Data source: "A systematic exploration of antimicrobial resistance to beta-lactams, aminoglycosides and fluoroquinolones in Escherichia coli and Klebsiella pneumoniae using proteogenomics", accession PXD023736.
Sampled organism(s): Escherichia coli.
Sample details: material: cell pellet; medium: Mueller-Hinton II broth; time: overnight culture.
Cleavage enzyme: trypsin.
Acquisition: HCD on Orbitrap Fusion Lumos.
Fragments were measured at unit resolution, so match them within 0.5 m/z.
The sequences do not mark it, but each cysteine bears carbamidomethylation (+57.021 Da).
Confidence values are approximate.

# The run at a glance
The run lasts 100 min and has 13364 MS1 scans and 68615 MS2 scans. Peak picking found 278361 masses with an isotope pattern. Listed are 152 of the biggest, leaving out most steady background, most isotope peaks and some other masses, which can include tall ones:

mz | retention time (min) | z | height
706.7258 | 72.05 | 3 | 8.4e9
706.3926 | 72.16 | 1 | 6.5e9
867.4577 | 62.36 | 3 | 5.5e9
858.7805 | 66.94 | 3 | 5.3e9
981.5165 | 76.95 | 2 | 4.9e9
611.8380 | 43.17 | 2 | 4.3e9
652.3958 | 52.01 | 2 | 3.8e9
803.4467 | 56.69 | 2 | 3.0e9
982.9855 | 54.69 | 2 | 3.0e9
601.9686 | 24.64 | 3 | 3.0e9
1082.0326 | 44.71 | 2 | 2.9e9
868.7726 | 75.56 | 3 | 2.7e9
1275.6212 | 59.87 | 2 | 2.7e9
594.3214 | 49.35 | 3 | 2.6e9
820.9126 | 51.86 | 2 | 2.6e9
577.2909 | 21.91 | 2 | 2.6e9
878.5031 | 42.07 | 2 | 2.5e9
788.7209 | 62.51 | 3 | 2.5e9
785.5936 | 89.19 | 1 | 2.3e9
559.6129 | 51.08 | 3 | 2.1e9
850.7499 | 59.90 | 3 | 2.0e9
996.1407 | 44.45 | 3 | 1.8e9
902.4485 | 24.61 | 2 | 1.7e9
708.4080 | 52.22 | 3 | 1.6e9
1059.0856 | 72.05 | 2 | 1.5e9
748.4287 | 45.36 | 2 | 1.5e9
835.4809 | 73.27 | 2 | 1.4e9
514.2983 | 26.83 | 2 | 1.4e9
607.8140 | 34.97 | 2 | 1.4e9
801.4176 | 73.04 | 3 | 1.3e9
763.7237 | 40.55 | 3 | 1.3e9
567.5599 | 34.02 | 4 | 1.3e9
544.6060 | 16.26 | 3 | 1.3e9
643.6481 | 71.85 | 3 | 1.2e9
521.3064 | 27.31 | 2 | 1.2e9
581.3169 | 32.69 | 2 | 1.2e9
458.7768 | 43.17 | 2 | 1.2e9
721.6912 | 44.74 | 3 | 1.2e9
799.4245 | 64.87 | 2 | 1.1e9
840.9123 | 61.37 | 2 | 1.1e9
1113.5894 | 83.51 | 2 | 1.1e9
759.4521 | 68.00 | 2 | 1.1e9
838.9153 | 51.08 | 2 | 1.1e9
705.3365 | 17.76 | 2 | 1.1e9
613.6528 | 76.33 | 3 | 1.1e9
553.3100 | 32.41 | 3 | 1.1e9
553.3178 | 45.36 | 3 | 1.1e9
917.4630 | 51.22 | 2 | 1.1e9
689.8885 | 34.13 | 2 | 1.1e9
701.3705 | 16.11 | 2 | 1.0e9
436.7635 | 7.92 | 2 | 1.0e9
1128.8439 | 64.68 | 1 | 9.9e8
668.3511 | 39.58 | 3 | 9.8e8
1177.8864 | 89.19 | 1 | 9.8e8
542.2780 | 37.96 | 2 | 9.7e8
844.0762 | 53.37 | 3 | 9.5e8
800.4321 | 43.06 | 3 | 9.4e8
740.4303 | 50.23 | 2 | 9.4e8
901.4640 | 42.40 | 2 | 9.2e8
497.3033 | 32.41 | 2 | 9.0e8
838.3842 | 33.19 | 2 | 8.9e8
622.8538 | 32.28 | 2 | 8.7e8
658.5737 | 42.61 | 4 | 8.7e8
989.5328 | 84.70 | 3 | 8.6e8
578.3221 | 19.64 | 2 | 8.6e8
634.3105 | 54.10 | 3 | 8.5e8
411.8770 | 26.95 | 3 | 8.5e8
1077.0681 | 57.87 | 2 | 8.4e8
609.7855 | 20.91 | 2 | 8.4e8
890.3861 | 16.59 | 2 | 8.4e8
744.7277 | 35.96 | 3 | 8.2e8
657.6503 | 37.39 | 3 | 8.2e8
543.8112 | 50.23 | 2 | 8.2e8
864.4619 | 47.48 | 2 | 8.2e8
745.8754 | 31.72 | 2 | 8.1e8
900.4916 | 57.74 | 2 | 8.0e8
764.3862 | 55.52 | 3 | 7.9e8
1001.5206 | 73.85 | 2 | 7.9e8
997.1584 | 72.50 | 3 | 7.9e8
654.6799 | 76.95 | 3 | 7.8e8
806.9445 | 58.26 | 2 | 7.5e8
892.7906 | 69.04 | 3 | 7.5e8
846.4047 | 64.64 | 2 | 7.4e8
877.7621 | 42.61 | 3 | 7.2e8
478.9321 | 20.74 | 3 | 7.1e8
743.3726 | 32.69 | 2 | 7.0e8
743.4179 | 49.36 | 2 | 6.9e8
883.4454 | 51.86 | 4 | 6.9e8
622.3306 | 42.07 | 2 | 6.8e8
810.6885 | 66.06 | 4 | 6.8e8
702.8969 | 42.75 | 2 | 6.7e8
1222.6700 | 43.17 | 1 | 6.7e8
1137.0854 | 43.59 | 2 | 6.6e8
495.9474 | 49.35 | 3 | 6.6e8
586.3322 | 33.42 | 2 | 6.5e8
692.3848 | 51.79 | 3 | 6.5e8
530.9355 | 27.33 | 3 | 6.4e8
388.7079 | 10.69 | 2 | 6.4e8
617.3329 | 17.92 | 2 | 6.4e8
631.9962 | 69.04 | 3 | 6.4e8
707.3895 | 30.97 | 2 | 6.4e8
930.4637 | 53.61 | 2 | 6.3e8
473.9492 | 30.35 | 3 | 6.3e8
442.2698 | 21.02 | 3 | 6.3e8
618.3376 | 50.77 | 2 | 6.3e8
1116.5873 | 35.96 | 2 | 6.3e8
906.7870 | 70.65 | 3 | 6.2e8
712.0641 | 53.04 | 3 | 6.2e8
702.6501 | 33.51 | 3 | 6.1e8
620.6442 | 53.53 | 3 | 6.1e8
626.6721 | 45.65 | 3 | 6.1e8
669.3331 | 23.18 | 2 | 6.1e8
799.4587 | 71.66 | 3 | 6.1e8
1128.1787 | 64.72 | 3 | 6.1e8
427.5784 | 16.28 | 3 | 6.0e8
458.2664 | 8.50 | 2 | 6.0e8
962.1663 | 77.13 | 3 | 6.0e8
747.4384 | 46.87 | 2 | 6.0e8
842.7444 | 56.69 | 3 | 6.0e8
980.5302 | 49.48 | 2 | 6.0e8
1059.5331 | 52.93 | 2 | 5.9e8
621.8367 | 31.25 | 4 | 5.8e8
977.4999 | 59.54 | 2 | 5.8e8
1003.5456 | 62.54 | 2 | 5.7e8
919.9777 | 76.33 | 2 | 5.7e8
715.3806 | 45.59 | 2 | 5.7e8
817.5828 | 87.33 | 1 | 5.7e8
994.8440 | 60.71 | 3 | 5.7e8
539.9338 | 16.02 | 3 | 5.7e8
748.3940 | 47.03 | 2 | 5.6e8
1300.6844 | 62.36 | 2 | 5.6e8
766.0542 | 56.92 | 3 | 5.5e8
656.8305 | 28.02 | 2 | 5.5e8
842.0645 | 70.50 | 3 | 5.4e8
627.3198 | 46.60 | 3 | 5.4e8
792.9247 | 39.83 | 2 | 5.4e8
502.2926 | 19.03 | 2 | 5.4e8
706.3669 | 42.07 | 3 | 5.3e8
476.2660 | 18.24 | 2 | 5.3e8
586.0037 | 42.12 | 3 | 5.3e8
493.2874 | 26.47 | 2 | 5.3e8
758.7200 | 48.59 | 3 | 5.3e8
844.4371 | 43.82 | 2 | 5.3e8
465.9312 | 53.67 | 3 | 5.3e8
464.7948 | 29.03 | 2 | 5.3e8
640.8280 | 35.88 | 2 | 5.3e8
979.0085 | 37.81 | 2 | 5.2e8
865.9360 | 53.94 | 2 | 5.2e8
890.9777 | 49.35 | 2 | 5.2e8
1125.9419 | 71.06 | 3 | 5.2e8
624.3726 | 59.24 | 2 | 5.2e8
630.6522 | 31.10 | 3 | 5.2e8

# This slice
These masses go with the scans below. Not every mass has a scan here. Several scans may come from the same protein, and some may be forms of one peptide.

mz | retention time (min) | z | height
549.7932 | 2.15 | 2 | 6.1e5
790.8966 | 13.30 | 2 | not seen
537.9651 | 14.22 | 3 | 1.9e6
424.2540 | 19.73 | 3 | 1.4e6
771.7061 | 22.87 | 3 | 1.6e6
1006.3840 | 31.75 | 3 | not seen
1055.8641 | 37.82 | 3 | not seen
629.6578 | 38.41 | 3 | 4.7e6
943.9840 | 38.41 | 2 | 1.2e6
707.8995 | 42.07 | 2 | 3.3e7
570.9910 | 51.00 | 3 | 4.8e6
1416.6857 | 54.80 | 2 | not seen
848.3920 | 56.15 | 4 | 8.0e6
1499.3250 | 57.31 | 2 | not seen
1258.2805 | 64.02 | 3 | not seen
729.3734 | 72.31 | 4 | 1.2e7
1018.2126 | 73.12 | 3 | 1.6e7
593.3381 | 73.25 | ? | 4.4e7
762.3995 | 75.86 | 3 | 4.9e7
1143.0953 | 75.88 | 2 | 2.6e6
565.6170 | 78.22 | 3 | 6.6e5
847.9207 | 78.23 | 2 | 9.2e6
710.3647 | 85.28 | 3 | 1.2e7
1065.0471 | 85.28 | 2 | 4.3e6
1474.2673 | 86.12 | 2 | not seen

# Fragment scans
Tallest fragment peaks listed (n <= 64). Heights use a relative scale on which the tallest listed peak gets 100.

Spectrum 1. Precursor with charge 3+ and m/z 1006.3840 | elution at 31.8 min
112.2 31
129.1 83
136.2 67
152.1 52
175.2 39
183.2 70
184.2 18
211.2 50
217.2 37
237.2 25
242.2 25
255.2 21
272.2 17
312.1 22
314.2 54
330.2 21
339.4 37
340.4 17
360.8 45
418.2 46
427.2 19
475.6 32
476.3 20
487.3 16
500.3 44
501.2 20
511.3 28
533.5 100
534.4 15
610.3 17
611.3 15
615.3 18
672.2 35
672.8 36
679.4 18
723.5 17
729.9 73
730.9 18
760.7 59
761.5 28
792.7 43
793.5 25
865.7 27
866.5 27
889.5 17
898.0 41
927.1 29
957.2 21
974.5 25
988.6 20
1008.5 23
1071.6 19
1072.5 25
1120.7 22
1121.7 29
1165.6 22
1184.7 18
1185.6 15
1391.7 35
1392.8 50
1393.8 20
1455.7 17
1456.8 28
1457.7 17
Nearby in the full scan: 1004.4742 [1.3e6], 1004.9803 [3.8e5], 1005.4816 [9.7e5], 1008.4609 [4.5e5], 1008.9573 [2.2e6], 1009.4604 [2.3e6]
Annotated peaks: b8++ = 533.5; a1 = 129.1; b11++ = 729.9; Y immonium = 136.2; b6++ = 418.2; b5++ = 360.8; y4 = 500.3; y1 = 175.2; b10++ or b15+++ = 672.2; b7++ = 475.6; b16++ = 1072.5; y9 = 1165.6; y2-NH3 = 255.2; b3 = 476.3; y4 iso1 = 501.2; y2 = 272.2
Sequence: RRYEDDDDYDDYDDYEDEEPMPR via the M+1 peak
Certainty: confident
Other possibilities: nothing close
From: Penicillin-binding protein 1B (mrcB, P02919)

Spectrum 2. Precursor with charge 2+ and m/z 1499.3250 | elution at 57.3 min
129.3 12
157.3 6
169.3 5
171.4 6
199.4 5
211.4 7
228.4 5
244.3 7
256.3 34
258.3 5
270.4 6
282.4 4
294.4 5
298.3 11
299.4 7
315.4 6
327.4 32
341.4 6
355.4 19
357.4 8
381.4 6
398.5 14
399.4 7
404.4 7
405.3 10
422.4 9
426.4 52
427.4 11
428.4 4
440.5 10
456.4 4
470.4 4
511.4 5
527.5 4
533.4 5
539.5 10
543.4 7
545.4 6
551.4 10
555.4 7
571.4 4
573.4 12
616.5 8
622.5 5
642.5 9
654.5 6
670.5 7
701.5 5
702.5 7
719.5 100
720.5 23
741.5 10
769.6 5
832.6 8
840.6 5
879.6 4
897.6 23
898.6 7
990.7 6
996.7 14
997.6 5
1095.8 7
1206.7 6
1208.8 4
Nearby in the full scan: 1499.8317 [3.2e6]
Annotated peaks: y6 = 719.5; b5 = 426.4; b3 = 256.3; a4 = 327.4; y6 iso1 = 720.5; b9 = 897.6; b4 = 355.4; a5 = 398.5; b10 = 996.7; a2 or y1-H2O = 129.3; b5 iso1 = 427.4; y4 = 551.4; y3-NH3 = 405.3; b6 = 539.5; y3 = 422.4; y7 = 832.6; b11 = 1095.8; y6-NH3 = 702.5; y3-H2O = 404.4; b9 iso1 = 898.6; b2 = 157.3; b7 = 654.5; y11 = 1206.7; y9 = 990.7; y2 = 294.4; y6-H2O = 701.5; b10 iso1 = 997.6; y5 = 622.5; a3 = 228.4; a6 = 511.4; y4-H2O = 533.4; b9-H2O = 879.6; b12 = 1208.8
Sequence: GVVVAIDKDVVLVDAGLKSESAIPAEQFK
Certainty: confident
Other possibilities: nothing close
From: Small ribosomal subunit protein bS1 (rpsA, P0AG69)

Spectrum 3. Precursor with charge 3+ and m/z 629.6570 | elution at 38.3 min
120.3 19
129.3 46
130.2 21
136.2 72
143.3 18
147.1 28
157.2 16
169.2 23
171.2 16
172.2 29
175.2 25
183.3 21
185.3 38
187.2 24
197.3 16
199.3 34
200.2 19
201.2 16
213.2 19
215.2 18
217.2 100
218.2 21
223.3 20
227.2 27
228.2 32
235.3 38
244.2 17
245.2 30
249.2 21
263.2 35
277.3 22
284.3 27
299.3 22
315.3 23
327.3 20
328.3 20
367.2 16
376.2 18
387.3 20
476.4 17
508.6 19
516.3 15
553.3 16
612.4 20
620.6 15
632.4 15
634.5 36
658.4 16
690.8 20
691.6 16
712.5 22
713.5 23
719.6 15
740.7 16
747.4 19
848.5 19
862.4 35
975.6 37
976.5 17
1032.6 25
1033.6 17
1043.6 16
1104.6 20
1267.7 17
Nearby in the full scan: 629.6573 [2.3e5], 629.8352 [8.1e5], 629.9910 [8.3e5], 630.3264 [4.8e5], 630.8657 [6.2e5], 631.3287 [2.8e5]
Annotated peaks: a2 = 217.2; Y immonium = 136.2; y1-H2O = 129.3; y11++ = 634.5; b15-H2O++ or b15-NH3++ = 862.4; b2 = 245.2; y1 = 147.1; y10 = 1104.6; y12++ = 690.8; y11 = 1267.7; y4 = 476.4; y10++ = 553.3
Sequence: MLYVIYAQDKADSLEK
Certainty: confident
Other possibilities: nothing close
From: Protein YciI (yciI, P0AB55)

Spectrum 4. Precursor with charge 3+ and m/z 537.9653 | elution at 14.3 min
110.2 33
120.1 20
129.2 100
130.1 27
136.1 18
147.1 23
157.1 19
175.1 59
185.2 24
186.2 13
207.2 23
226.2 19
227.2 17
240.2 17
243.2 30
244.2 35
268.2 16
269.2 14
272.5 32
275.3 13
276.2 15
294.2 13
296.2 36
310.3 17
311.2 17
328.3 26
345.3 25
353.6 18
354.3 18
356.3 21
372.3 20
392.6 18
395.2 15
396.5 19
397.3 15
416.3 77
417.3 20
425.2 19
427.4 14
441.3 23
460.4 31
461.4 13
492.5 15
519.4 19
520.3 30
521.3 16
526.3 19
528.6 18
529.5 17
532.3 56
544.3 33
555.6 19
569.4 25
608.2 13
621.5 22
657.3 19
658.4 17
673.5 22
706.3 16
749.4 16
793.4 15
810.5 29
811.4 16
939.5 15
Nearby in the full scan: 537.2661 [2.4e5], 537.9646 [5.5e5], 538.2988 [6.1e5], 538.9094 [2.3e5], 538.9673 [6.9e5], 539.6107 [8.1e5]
Annotated peaks: y4 = 416.3; y1 = 175.1; precursor-H2O+++ = 532.3; y5 = 544.3; b7 = 810.5; y3 = 345.3; y6 = 673.5; y4 iso1 = 417.3; y1-H2O = 157.1; b7 iso1 = 811.4; b8 = 939.5
Sequence: QIRPLSDEEKAGLR
Certainty: confident
Other possibilities: nothing close
From: Protein YrdA (yrdA, P0A9W9)

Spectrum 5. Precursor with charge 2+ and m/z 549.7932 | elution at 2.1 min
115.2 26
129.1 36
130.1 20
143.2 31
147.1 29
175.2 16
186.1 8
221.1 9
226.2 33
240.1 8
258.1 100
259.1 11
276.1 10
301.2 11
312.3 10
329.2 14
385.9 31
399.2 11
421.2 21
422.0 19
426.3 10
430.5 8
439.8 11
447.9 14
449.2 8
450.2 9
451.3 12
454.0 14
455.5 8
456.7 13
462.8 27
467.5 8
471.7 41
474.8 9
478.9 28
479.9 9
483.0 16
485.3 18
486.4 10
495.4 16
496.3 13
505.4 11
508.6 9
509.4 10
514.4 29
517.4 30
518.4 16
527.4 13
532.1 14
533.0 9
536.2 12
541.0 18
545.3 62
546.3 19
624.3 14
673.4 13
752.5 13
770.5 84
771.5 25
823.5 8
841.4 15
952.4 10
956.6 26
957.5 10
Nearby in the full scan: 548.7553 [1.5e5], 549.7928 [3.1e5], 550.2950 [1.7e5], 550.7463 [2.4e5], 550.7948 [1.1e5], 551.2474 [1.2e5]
Annotated peaks: b3 = 258.1; y7 = 770.5; y5 = 545.3; y1-H2O = 129.1; b2 = 143.2; y7++ = 385.9; y1 = 147.1; y10++ = 514.4; y9++ = 478.9; y9 = 956.6; y7 iso1 = 771.5; y8++ = 421.2; y5 iso1 = 546.3; precursor-H2O++ = 541.0; y8 = 841.4; b4 or y3-H2O = 329.2; y6 = 673.4; b8 = 752.5; b6-H2O = 536.2; a4 = 301.2; b5 = 426.3; b10 = 952.4; y2 = 276.1; y9 iso1 = 957.5; b9 = 823.5; b3-H2O = 240.1
Sequence: AADAPKPTAEK
Certainty: confident
Other possibilities: nothing close
From: Cell division protein FtsN (ftsN, P29131)

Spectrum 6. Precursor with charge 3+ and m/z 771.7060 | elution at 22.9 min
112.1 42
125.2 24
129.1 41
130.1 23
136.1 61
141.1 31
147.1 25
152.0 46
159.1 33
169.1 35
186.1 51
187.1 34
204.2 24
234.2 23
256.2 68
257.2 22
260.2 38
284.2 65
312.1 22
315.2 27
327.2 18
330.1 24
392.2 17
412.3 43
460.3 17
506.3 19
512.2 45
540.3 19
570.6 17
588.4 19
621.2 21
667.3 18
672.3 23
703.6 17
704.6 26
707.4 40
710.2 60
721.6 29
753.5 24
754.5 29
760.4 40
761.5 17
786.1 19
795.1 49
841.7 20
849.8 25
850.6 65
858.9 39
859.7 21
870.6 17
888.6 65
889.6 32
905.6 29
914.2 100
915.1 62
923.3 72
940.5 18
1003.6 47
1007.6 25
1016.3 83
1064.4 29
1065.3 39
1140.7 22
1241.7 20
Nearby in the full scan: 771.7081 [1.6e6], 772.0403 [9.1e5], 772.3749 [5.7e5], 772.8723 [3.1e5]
Annotated peaks: y17++ = 1016.3; y16++ = 923.3; y8 = 888.6; y18+++ = 710.2; b2 = 186.1; y14++ = 795.1; y9 = 1003.6; y1-H2O = 129.1; y7 = 760.4; y15++ = 858.9; W immonium = 159.1; y8 iso1 = 889.6; y13++ = 721.6; y18++ = 1064.4; y3-H2O = 315.2; y1 = 147.1; y2 = 204.2; y10 = 1140.7; y11++ = 621.2; y11 = 1241.7; y14-H2O++ = 786.1; y5 = 588.4; y8-H2O = 870.6; y6 = 703.6; y7 iso1 = 761.5
Sequence: ANPWQQFAETHN[Deamidated]KGDRVEGK
Certainty: fairly confident
Other possibilities: nothing close
From: Small ribosomal subunit protein bS1 (rpsA, P0AG69)

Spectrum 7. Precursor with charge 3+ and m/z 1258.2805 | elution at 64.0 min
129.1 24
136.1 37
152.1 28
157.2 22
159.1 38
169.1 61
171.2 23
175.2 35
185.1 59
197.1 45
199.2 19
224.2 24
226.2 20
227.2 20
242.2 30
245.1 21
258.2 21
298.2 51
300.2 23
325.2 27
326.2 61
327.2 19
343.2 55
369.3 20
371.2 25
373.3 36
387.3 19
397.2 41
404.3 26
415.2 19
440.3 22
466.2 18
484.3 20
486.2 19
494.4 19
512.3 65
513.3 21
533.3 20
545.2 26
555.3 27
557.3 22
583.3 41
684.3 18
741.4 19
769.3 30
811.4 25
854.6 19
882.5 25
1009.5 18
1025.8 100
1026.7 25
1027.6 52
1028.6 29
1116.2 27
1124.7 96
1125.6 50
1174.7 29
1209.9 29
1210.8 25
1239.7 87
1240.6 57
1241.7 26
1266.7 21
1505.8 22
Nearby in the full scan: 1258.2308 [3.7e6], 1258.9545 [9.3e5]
Annotated peaks: y18++ = 1025.8; y20++ = 1124.7; y11 = 1239.7; y11 iso1 = 1240.6; b4-H2O = 343.2; y9 = 1027.6; Y immonium = 136.1; y1 = 175.2; b3-H2O = 242.2; y9 iso1 = 1028.6; y22++ = 1209.9; y4 = 404.3; y24+++ = 882.5; y3-NH3 = 300.2; y13 = 1505.8; b5-H2O = 440.3; y1-H2O = 157.2; b6 = 557.3; y5 = 533.3; y4-NH3 = 387.3; y18+++ = 684.3; y9-H2O = 1009.5
Sequence: ASTTPVEADAWLIAVPTPFKGDHEPDMTYVESAAR
Certainty: fairly confident
Other possibilities: nothing close
From: UDP-N-acetyl-D-mannosamine dehydrogenase (wecC, P67066)

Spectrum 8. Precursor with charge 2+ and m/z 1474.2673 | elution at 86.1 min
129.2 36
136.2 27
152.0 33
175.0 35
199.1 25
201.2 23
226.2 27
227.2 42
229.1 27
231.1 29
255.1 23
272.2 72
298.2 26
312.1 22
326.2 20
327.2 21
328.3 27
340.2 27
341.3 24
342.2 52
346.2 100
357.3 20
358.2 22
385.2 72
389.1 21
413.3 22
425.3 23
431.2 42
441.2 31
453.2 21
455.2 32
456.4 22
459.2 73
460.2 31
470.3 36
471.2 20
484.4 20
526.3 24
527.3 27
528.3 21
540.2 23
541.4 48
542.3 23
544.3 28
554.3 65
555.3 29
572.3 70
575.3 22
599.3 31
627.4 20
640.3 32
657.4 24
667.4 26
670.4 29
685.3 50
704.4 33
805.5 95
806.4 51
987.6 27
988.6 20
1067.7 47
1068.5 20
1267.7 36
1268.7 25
Annotated peaks: b3 = 346.2; y7 = 805.5; b4 = 459.2; y2 = 272.2; y3 = 385.2; b5 = 572.3; b5-H2O = 554.3; y7 iso1 = 806.4; b6 = 685.3; y5 = 541.4; y9 = 1067.7; a4 = 431.2; y11 = 1267.7; y1 = 175.0; y6 = 704.4; b4-H2O = 441.2; b4 iso1 = 460.2; b2 = 231.1; b5-H2O iso1 = 555.3; a5 = 544.3; b3-H2O = 328.3; Y immonium = 136.2; b6-H2O = 667.4; y11 iso1 = 1268.7; a6 = 657.4; y2-NH3 = 255.1; y5 iso1 = 542.3; y4 = 484.4; y9 iso1 = 1068.5
Sequence: TEDILLLQTNPQWQSIFDTYGVLPR
Certainty: confident
Other possibilities: nothing close
From: Phosphatidylglycerol--prolipoprotein diacylglyceryl transferase (lgt, P60956)

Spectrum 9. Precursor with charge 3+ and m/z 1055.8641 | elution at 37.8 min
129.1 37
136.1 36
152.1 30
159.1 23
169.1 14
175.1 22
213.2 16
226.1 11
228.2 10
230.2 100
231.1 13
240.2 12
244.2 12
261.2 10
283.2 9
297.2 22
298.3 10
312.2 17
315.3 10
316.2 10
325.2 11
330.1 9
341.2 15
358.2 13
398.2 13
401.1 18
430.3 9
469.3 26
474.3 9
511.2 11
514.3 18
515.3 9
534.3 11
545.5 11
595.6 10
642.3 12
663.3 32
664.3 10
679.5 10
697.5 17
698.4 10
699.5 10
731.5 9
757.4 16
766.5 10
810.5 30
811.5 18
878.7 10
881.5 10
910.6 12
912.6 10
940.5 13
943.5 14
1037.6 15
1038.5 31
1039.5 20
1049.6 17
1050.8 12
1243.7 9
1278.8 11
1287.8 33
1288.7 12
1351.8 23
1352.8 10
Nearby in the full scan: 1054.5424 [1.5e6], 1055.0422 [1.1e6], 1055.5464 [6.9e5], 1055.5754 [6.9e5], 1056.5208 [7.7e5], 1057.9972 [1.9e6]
Annotated peaks: -
Sequence: no confident match

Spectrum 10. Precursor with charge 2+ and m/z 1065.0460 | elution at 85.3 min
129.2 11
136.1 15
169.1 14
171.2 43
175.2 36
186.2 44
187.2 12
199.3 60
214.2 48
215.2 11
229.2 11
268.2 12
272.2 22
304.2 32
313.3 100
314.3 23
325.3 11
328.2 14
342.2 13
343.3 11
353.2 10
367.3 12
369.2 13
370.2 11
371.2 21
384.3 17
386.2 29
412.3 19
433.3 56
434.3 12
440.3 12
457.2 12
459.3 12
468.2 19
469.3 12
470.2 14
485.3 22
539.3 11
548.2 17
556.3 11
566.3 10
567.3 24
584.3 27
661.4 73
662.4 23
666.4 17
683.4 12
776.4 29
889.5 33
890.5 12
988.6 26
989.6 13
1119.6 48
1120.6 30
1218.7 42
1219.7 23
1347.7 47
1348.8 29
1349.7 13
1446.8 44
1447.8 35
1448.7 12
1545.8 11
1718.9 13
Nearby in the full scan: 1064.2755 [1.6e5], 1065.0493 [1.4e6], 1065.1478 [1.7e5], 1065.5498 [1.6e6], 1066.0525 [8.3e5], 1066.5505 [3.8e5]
Annotated peaks: b3 = 313.3; y5 = 661.4; b2 = 199.3; y3 = 433.3; y9 = 1119.6; y11 = 1347.7; y12 = 1446.8; a2 = 171.2; y10 = 1218.7; y1 = 175.2; y12 iso1 = 1447.8; y7 = 889.5; y2 = 304.2; y9 iso1 = 1120.6; y11 iso1 = 1348.8; y6 = 776.4; b6 = 584.3; y8 = 988.6; b6-NH3 = 567.3; y10 iso1 = 1219.7; y5 iso1 = 662.4; b4 = 412.3; y4 = 548.2; a4 = 384.3; b7-NH3 = 666.4; y8 iso1 = 989.6; y7 iso1 = 890.5; b7 = 683.4; y3 iso1 = 434.3; y13 = 1545.8; a6 = 556.3; b6-H2O = 566.3
Sequence: VVNVGDVVEVMVLDIDEER
Certainty: confident
Other possibilities: nothing close
From: Small ribosomal subunit protein bS1 (rpsA, P0AG69)

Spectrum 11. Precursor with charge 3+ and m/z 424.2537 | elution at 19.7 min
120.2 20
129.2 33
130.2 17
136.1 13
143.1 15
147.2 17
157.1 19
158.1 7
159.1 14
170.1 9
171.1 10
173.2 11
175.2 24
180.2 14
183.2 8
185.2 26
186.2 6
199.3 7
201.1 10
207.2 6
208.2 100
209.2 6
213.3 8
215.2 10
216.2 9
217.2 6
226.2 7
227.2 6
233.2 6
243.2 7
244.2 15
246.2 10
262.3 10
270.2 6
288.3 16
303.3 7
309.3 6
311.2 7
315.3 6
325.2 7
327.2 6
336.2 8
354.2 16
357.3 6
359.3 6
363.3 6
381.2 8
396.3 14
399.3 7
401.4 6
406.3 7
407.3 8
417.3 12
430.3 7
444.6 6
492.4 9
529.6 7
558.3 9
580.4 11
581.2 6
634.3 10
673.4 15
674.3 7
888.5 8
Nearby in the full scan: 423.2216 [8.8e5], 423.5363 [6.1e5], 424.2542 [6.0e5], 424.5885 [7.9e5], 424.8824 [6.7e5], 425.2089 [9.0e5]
Annotated peaks: a2 = 185.2; y1 = 175.2; y1-H2O = 157.1; y6 = 673.4; y3++ = 180.2; b6-H2O = 580.4; y2 = 246.2; y5 = 558.3; b2 = 213.3; y8 = 888.5; y6 iso1 = 674.3; y4 = 430.3; b7++ = 357.3; b3 = 270.2; y7++ = 401.4; y3 = 359.3
Sequence: VLGLSKDQALAR
Certainty: confident
Other possibilities: nothing close
From: Arginine transport ATP-binding protein ArtP (artP, P0AAF8)

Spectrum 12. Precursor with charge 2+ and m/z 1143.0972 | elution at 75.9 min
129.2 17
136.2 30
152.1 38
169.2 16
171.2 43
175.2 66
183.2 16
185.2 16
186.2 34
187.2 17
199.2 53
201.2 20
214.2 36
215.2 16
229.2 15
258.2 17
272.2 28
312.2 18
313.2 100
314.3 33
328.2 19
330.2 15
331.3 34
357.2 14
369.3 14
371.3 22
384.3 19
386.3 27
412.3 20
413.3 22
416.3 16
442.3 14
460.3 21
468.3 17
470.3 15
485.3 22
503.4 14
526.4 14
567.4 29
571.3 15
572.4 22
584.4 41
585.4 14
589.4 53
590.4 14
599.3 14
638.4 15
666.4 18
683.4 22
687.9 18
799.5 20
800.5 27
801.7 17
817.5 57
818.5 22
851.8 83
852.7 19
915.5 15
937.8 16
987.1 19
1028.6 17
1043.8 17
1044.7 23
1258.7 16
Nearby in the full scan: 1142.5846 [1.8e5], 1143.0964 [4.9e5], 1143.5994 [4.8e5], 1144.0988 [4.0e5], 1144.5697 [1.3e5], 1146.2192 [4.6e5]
Against scan 10, the neutral mass is about 156.10 Da heavier. Shared peaks include that scan's b2, b3, b4, b6, b7 and y1. Moved by the same mass: scan 10's y2 to 460.3 (y3 here), y3 to 589.4 (y4 here), y5 to 817.5 (y6 here).
Annotated peaks: b3 = 313.2; y14++ = 851.8; y1 = 175.2; y6 = 817.5; y4 = 589.4; b2 = 199.2; a2 = 171.2; b6 = 584.4; y2 = 331.3; b6-NH3 = 567.4; y6-NH3 = 800.5; b7 = 683.4; y4-NH3 = 572.4; y6 iso1 = 818.5; y3 = 460.3; y6-H2O = 799.5; b4 = 412.3; y17++ = 987.1; a4 = 384.3; y11++ = 687.9; b7-NH3 = 666.4; y8-NH3 = 1028.6; y16++ = 937.8; y10-NH3 = 1258.7; y10++ = 638.4; y4-H2O = 571.3; y7-NH3 = 915.5; b6 iso1 = 585.4; y3-H2O = 442.3; y4 iso1 = 590.4
Sequence: VVNVGDVVEVMVLDIDEERR
Certainty: confident
Other possibilities: nothing close
From: Small ribosomal subunit protein bS1 (rpsA, P0AG69)

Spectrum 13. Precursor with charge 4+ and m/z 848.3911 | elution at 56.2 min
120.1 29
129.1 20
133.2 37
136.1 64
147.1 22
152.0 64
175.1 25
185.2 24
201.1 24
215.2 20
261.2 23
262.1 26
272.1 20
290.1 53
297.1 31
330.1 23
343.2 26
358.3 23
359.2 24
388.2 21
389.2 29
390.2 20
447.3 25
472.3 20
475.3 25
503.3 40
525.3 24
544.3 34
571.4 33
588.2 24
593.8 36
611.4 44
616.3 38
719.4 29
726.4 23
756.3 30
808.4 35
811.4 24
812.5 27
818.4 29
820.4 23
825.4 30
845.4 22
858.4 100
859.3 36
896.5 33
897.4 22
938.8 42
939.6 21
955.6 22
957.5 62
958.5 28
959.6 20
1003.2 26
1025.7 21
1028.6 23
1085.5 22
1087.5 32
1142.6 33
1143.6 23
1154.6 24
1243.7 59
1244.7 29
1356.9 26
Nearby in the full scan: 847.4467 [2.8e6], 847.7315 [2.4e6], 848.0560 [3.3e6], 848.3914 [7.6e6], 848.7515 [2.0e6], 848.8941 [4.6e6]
Annotated peaks: b23+++ = 858.4; Y immonium = 136.1; y20++ = 1087.5; y7 = 818.4; F immonium = 120.1; y6 = 719.4; y2 = 262.1; b3-H2O = 343.2; y1 = 175.1; y15-H2O++ = 811.4; y10 or b21++ = 1154.6; b2 = 201.1; y3 = 359.2; y15++ = 820.4; y8 = 955.6
Sequence: EACQYISDHLADSNFDIASVAQHVCLSPSR
Certainty: fairly confident
Other possibilities: nothing close
From: Arabinose operon regulatory protein (araC, P0A9E1)

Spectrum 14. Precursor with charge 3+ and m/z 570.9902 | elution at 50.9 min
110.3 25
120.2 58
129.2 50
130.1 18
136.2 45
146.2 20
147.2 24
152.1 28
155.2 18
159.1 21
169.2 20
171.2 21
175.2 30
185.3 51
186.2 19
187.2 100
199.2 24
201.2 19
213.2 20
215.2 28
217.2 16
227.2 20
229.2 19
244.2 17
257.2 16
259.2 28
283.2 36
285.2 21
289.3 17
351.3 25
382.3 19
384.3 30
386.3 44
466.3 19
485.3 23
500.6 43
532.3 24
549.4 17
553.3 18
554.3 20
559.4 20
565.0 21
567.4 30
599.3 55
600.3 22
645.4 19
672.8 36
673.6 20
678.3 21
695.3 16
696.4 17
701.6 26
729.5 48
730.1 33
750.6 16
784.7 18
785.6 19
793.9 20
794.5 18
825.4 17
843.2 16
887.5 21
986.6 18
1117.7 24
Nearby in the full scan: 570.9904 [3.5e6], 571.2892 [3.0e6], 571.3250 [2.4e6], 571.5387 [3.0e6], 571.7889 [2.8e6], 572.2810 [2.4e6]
Annotated peaks: a2 = 185.3; y13+++ = 500.6; y11++ = 672.8; y1 = 175.2; y12++ = 701.6; y9 = 1117.7; y4 = 532.3; y7 = 887.5; b2 = 213.2; y9++ = 559.4; y5 = 645.4; y8 = 986.6
Sequence: VLPGQVMVELIKNDR
Certainty: confident
Other possibilities: nothing close
From: UDP-N-acetyl-D-mannosamine dehydrogenase (wecC, P67066)

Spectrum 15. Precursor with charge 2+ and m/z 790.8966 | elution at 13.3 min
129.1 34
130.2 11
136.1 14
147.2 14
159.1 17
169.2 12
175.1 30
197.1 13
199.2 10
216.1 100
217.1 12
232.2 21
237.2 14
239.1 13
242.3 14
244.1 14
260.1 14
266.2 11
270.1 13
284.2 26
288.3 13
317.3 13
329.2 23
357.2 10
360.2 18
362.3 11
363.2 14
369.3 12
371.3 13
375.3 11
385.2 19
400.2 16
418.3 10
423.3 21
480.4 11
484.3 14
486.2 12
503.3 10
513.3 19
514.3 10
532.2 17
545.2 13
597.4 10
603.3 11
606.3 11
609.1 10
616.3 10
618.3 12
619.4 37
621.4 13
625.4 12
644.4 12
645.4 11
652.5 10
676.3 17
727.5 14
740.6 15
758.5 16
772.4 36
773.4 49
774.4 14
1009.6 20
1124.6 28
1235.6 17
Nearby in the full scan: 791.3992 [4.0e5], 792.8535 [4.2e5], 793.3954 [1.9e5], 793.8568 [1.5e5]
Annotated peaks: b2 = 216.1; y1-H2O = 129.1; y10 = 1124.6; y2 = 284.2; b3 = 329.2; y9 = 1009.6; y3 = 385.2; y11-NH3 = 1235.6; y13++ = 740.6; y4 = 484.3; y1 = 147.2; y5 = 621.4; y5-H2O = 603.3; y2-H2O = 266.2
Sequence: TNIQDGSMLHVTHK
Certainty: confident
Other possibilities: nothing close
From: Protein YrdA (yrdA, P0A9W9)

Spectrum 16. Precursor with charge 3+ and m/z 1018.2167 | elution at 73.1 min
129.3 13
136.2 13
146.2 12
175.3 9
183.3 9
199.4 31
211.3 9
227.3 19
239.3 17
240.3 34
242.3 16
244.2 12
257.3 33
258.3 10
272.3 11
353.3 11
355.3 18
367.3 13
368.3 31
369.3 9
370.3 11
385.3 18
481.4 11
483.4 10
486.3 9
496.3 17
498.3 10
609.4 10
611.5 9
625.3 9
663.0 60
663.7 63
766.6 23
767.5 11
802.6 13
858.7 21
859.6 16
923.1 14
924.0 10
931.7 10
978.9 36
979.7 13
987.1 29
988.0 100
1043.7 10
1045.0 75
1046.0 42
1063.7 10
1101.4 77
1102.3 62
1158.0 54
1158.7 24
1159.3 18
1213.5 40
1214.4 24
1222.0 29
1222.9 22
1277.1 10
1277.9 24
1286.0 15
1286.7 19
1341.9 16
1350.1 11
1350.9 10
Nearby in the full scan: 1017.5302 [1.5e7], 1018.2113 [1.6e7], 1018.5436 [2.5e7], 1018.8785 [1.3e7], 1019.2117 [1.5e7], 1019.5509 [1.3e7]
Annotated peaks: y19++ = 1101.4; y18++ = 1045.0; y12++ = 663.0; y20++ = 1158.0; a2 = 199.4; y21++ = 1222.0; y17++ or b16++ = 987.1; b22++ = 1277.9; y7 = 766.6; y15++ = 858.7; b2 = 227.3; b3 = 355.3; y22++ = 1286.0; y16++ = 923.1; Y immonium = 136.2; y2 = 272.3; y23++ = 1350.1; y7 iso1 = 767.5; b4 = 483.4; y1 = 175.3; b5 = 611.5
Sequence: LLQQQQIIDQELYDMLSARPLGVQPR
Certainty: confident
Other possibilities: nothing close
From: Penicillin-binding protein 1B (mrcB, P02919)

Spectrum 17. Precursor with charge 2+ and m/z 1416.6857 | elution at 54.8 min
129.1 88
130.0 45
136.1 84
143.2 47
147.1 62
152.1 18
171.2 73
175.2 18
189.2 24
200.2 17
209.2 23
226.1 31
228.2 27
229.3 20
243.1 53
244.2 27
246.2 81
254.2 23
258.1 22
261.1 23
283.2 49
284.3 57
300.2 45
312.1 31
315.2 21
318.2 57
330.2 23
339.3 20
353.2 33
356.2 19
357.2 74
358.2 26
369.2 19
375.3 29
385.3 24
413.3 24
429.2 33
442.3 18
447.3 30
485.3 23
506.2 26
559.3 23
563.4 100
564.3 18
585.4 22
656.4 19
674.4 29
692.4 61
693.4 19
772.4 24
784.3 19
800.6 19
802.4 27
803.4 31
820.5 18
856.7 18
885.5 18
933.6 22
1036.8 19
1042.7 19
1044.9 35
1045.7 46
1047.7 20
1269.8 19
Annotated peaks: y5 = 563.4; y1-H2O = 129.1; y2 = 246.2; y3-H2O = 357.2; b2 = 171.2; y1 = 147.1; y6 = 692.4; b3 = 284.3; a2 = 143.2; y18++ = 1044.9; a8 or y7-NH3 = 803.4; y3 = 375.3; y6-H2O = 674.4; y7-H2O = 802.4; y2-H2O = 228.2; y4 = 506.2; b4 = 413.3; b14++ = 772.4; a4 = 385.3; y8 = 933.6; y9 = 1047.7; y6 iso1 = 693.4; y7 = 820.5; b9-NH3 = 885.5; y5 iso1 = 564.3
Sequence: AVIESEN[Deamidated]SAERDQLLENLQEGMEVK
Certainty: leaning
Other possibilities: AVIESENSAERDQ[Deamidated]LLENLQEGMEVK, doubtful; AVIESENSAERDQLLENLQEGMEVK via the M+1 peak, doubtful
From: Small ribosomal subunit protein bS1 (rpsA, P0AG69)

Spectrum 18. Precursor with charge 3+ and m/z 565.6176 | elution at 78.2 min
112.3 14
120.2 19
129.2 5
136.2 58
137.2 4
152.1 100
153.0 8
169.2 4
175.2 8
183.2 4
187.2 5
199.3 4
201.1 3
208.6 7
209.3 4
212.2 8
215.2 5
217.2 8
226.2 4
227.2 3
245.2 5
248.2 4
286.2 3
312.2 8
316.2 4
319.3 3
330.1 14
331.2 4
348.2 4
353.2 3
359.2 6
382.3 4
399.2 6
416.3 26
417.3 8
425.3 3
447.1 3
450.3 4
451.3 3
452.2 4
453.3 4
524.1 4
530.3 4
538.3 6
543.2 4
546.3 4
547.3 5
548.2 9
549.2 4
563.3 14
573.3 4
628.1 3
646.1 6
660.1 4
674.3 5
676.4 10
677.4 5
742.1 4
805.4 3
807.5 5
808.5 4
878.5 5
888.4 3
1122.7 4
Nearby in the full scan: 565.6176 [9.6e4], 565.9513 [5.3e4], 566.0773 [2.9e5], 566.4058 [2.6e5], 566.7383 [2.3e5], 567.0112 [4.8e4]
Annotated peaks: y4 = 416.3; F immonium = 120.2; y5 = 563.3; y6 = 676.4; y1 = 175.2; b3 = 312.2; y4 iso1 = 417.3; y4++ = 208.6; y4-NH3 = 399.2; y7 = 807.5; a2 = 187.2; y6 iso1 = 677.4; y2-NH3 = 245.2; b2 = 215.2; y8 = 878.5; b5 = 573.3; y10 = 1122.7; y5-NH3 = 546.3; y7 iso1 = 808.5; y3 = 319.3; b8 = 888.4
Sequence: VDPNFPFAMLFPGSR
Certainty: confident
Other possibilities: nothing close
From: Phosphatidylglycerol--prolipoprotein diacylglyceryl transferase (lgt, P60956)

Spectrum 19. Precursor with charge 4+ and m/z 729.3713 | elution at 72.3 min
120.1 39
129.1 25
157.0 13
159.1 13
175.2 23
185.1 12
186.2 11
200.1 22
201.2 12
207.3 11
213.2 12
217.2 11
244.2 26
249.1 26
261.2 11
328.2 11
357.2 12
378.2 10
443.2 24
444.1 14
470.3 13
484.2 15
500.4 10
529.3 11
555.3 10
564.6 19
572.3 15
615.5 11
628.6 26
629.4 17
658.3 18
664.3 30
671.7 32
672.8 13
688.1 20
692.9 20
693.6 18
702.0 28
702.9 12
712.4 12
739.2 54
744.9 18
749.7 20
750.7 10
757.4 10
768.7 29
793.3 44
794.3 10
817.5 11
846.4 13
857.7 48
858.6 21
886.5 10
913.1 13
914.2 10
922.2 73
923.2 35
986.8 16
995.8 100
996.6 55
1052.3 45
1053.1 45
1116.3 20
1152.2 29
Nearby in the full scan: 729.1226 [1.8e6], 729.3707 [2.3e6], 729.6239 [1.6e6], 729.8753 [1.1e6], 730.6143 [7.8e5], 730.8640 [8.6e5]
Annotated peaks: y17++ = 995.8; y16++ = 922.2; y15++ = 857.7; y18++ = 1052.3; y14++ = 793.3; F immonium = 120.1; y17+++ = 664.3; y18+++ = 702.0; y6 = 628.6; b2 = 249.1; y1 = 175.2; y13++ = 749.7; y12++ = 692.9; y19++ = 1116.3; y10++ = 564.6; y15+++ = 572.3; y22+++ = 846.4; y21+++ = 817.5; y14+++ = 529.3; b3 = 378.2
Sequence: M[Oxidation]TESFAQLFEESLKEIETRPGSIVR via the M+1 peak
Certainty: tentative
Other possibilities: M[Oxidation]TESFAQ[Deamidated]LFEESLKEIETRPGSIVR, doubtful
From: Small ribosomal subunit protein bS1 (rpsA, P0AG69), if the peptide is right

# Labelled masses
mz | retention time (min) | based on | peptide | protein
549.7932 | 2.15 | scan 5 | AADAPKPTAEK | ftsN
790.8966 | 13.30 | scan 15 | TNIQDGSMLHVTHK | yrdA
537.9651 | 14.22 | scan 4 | QIRPLSDEEKAGLR | yrdA
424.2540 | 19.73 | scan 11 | VLGLSKDQALAR | artP
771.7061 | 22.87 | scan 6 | ANPWQQFAETHN[Deamidated]KGDRVEGK | rpsA
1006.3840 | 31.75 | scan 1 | RRYEDDDDYDDYDDYEDEEPMPR via the M+1 peak | mrcB
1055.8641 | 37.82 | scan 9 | unassigned | -
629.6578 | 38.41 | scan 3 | MLYVIYAQDKADSLEK | yciI
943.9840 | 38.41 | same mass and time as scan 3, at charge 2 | MLYVIYAQDKADSLEK | yciI
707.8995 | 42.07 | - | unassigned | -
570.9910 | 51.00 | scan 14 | VLPGQVMVELIKNDR | wecC
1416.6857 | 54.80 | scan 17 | AVIESEN[Deamidated]SAERDQLLENLQEGMEVK (modification uncertain) | rpsA
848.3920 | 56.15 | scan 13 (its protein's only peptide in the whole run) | EACQYISDHLADSNFDIASVAQHVCLSPSR | araC (rests on one peptide)
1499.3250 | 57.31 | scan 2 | GVVVAIDKDVVLVDAGLKSESAIPAEQFK | rpsA
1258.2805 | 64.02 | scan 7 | ASTTPVEADAWLIAVPTPFKGDHEPDMTYVESAAR | wecC
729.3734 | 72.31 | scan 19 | M[Oxidation]TESFAQLFEESLKEIETRPGSIVR via the M+1 peak (uncertain) | rpsA, if the peptide is right
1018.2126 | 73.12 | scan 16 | LLQQQQIIDQELYDMLSARPLGVQPR | mrcB
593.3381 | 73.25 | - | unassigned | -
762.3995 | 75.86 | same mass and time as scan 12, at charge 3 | VVNVGDVVEVMVLDIDEERR | rpsA
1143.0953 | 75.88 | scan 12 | VVNVGDVVEVMVLDIDEERR | rpsA
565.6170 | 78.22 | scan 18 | VDPNFPFAMLFPGSR | lgt
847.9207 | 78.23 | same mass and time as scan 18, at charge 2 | VDPNFPFAMLFPGSR | lgt
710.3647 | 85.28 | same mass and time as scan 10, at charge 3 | VVNVGDVVEVMVLDIDEER | rpsA
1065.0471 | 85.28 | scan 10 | VVNVGDVVEVMVLDIDEER | rpsA
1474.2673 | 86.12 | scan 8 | TEDILLLQTNPQWQSIFDTYGVLPR | lgt

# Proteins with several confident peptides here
- Scans 1 and 16: 2 peptides of Penicillin-binding protein 1B (mrcB, P02919). These scans cover residues 26-48 and 379-404 of its 844 residues.
- Scans 2, 6, 10, 12 and 17: 5 peptides of Small ribosomal subunit protein bS1 (rpsA, P0AG69). These scans cover residues 26-54, 172-196, 321-340 and 351-370 of its 557 residues. Scan 19 may belong here too.
- Scans 4 and 15: 2 peptides of Protein YrdA (yrdA, P0A9W9). These scans cover residues 58-71 and 149-162 of its 184 residues.
- Scans 7 and 14: 2 peptides of UDP-N-acetyl-D-mannosamine dehydrogenase (wecC, P67066). These scans cover residues 69-103 and 161-175 of its 420 residues.
- Scans 8 and 18: 2 peptides of Phosphatidylglycerol--prolipoprotein diacylglyceryl transferase (lgt, P60956). These scans cover residues 156-195 of its 291 residues.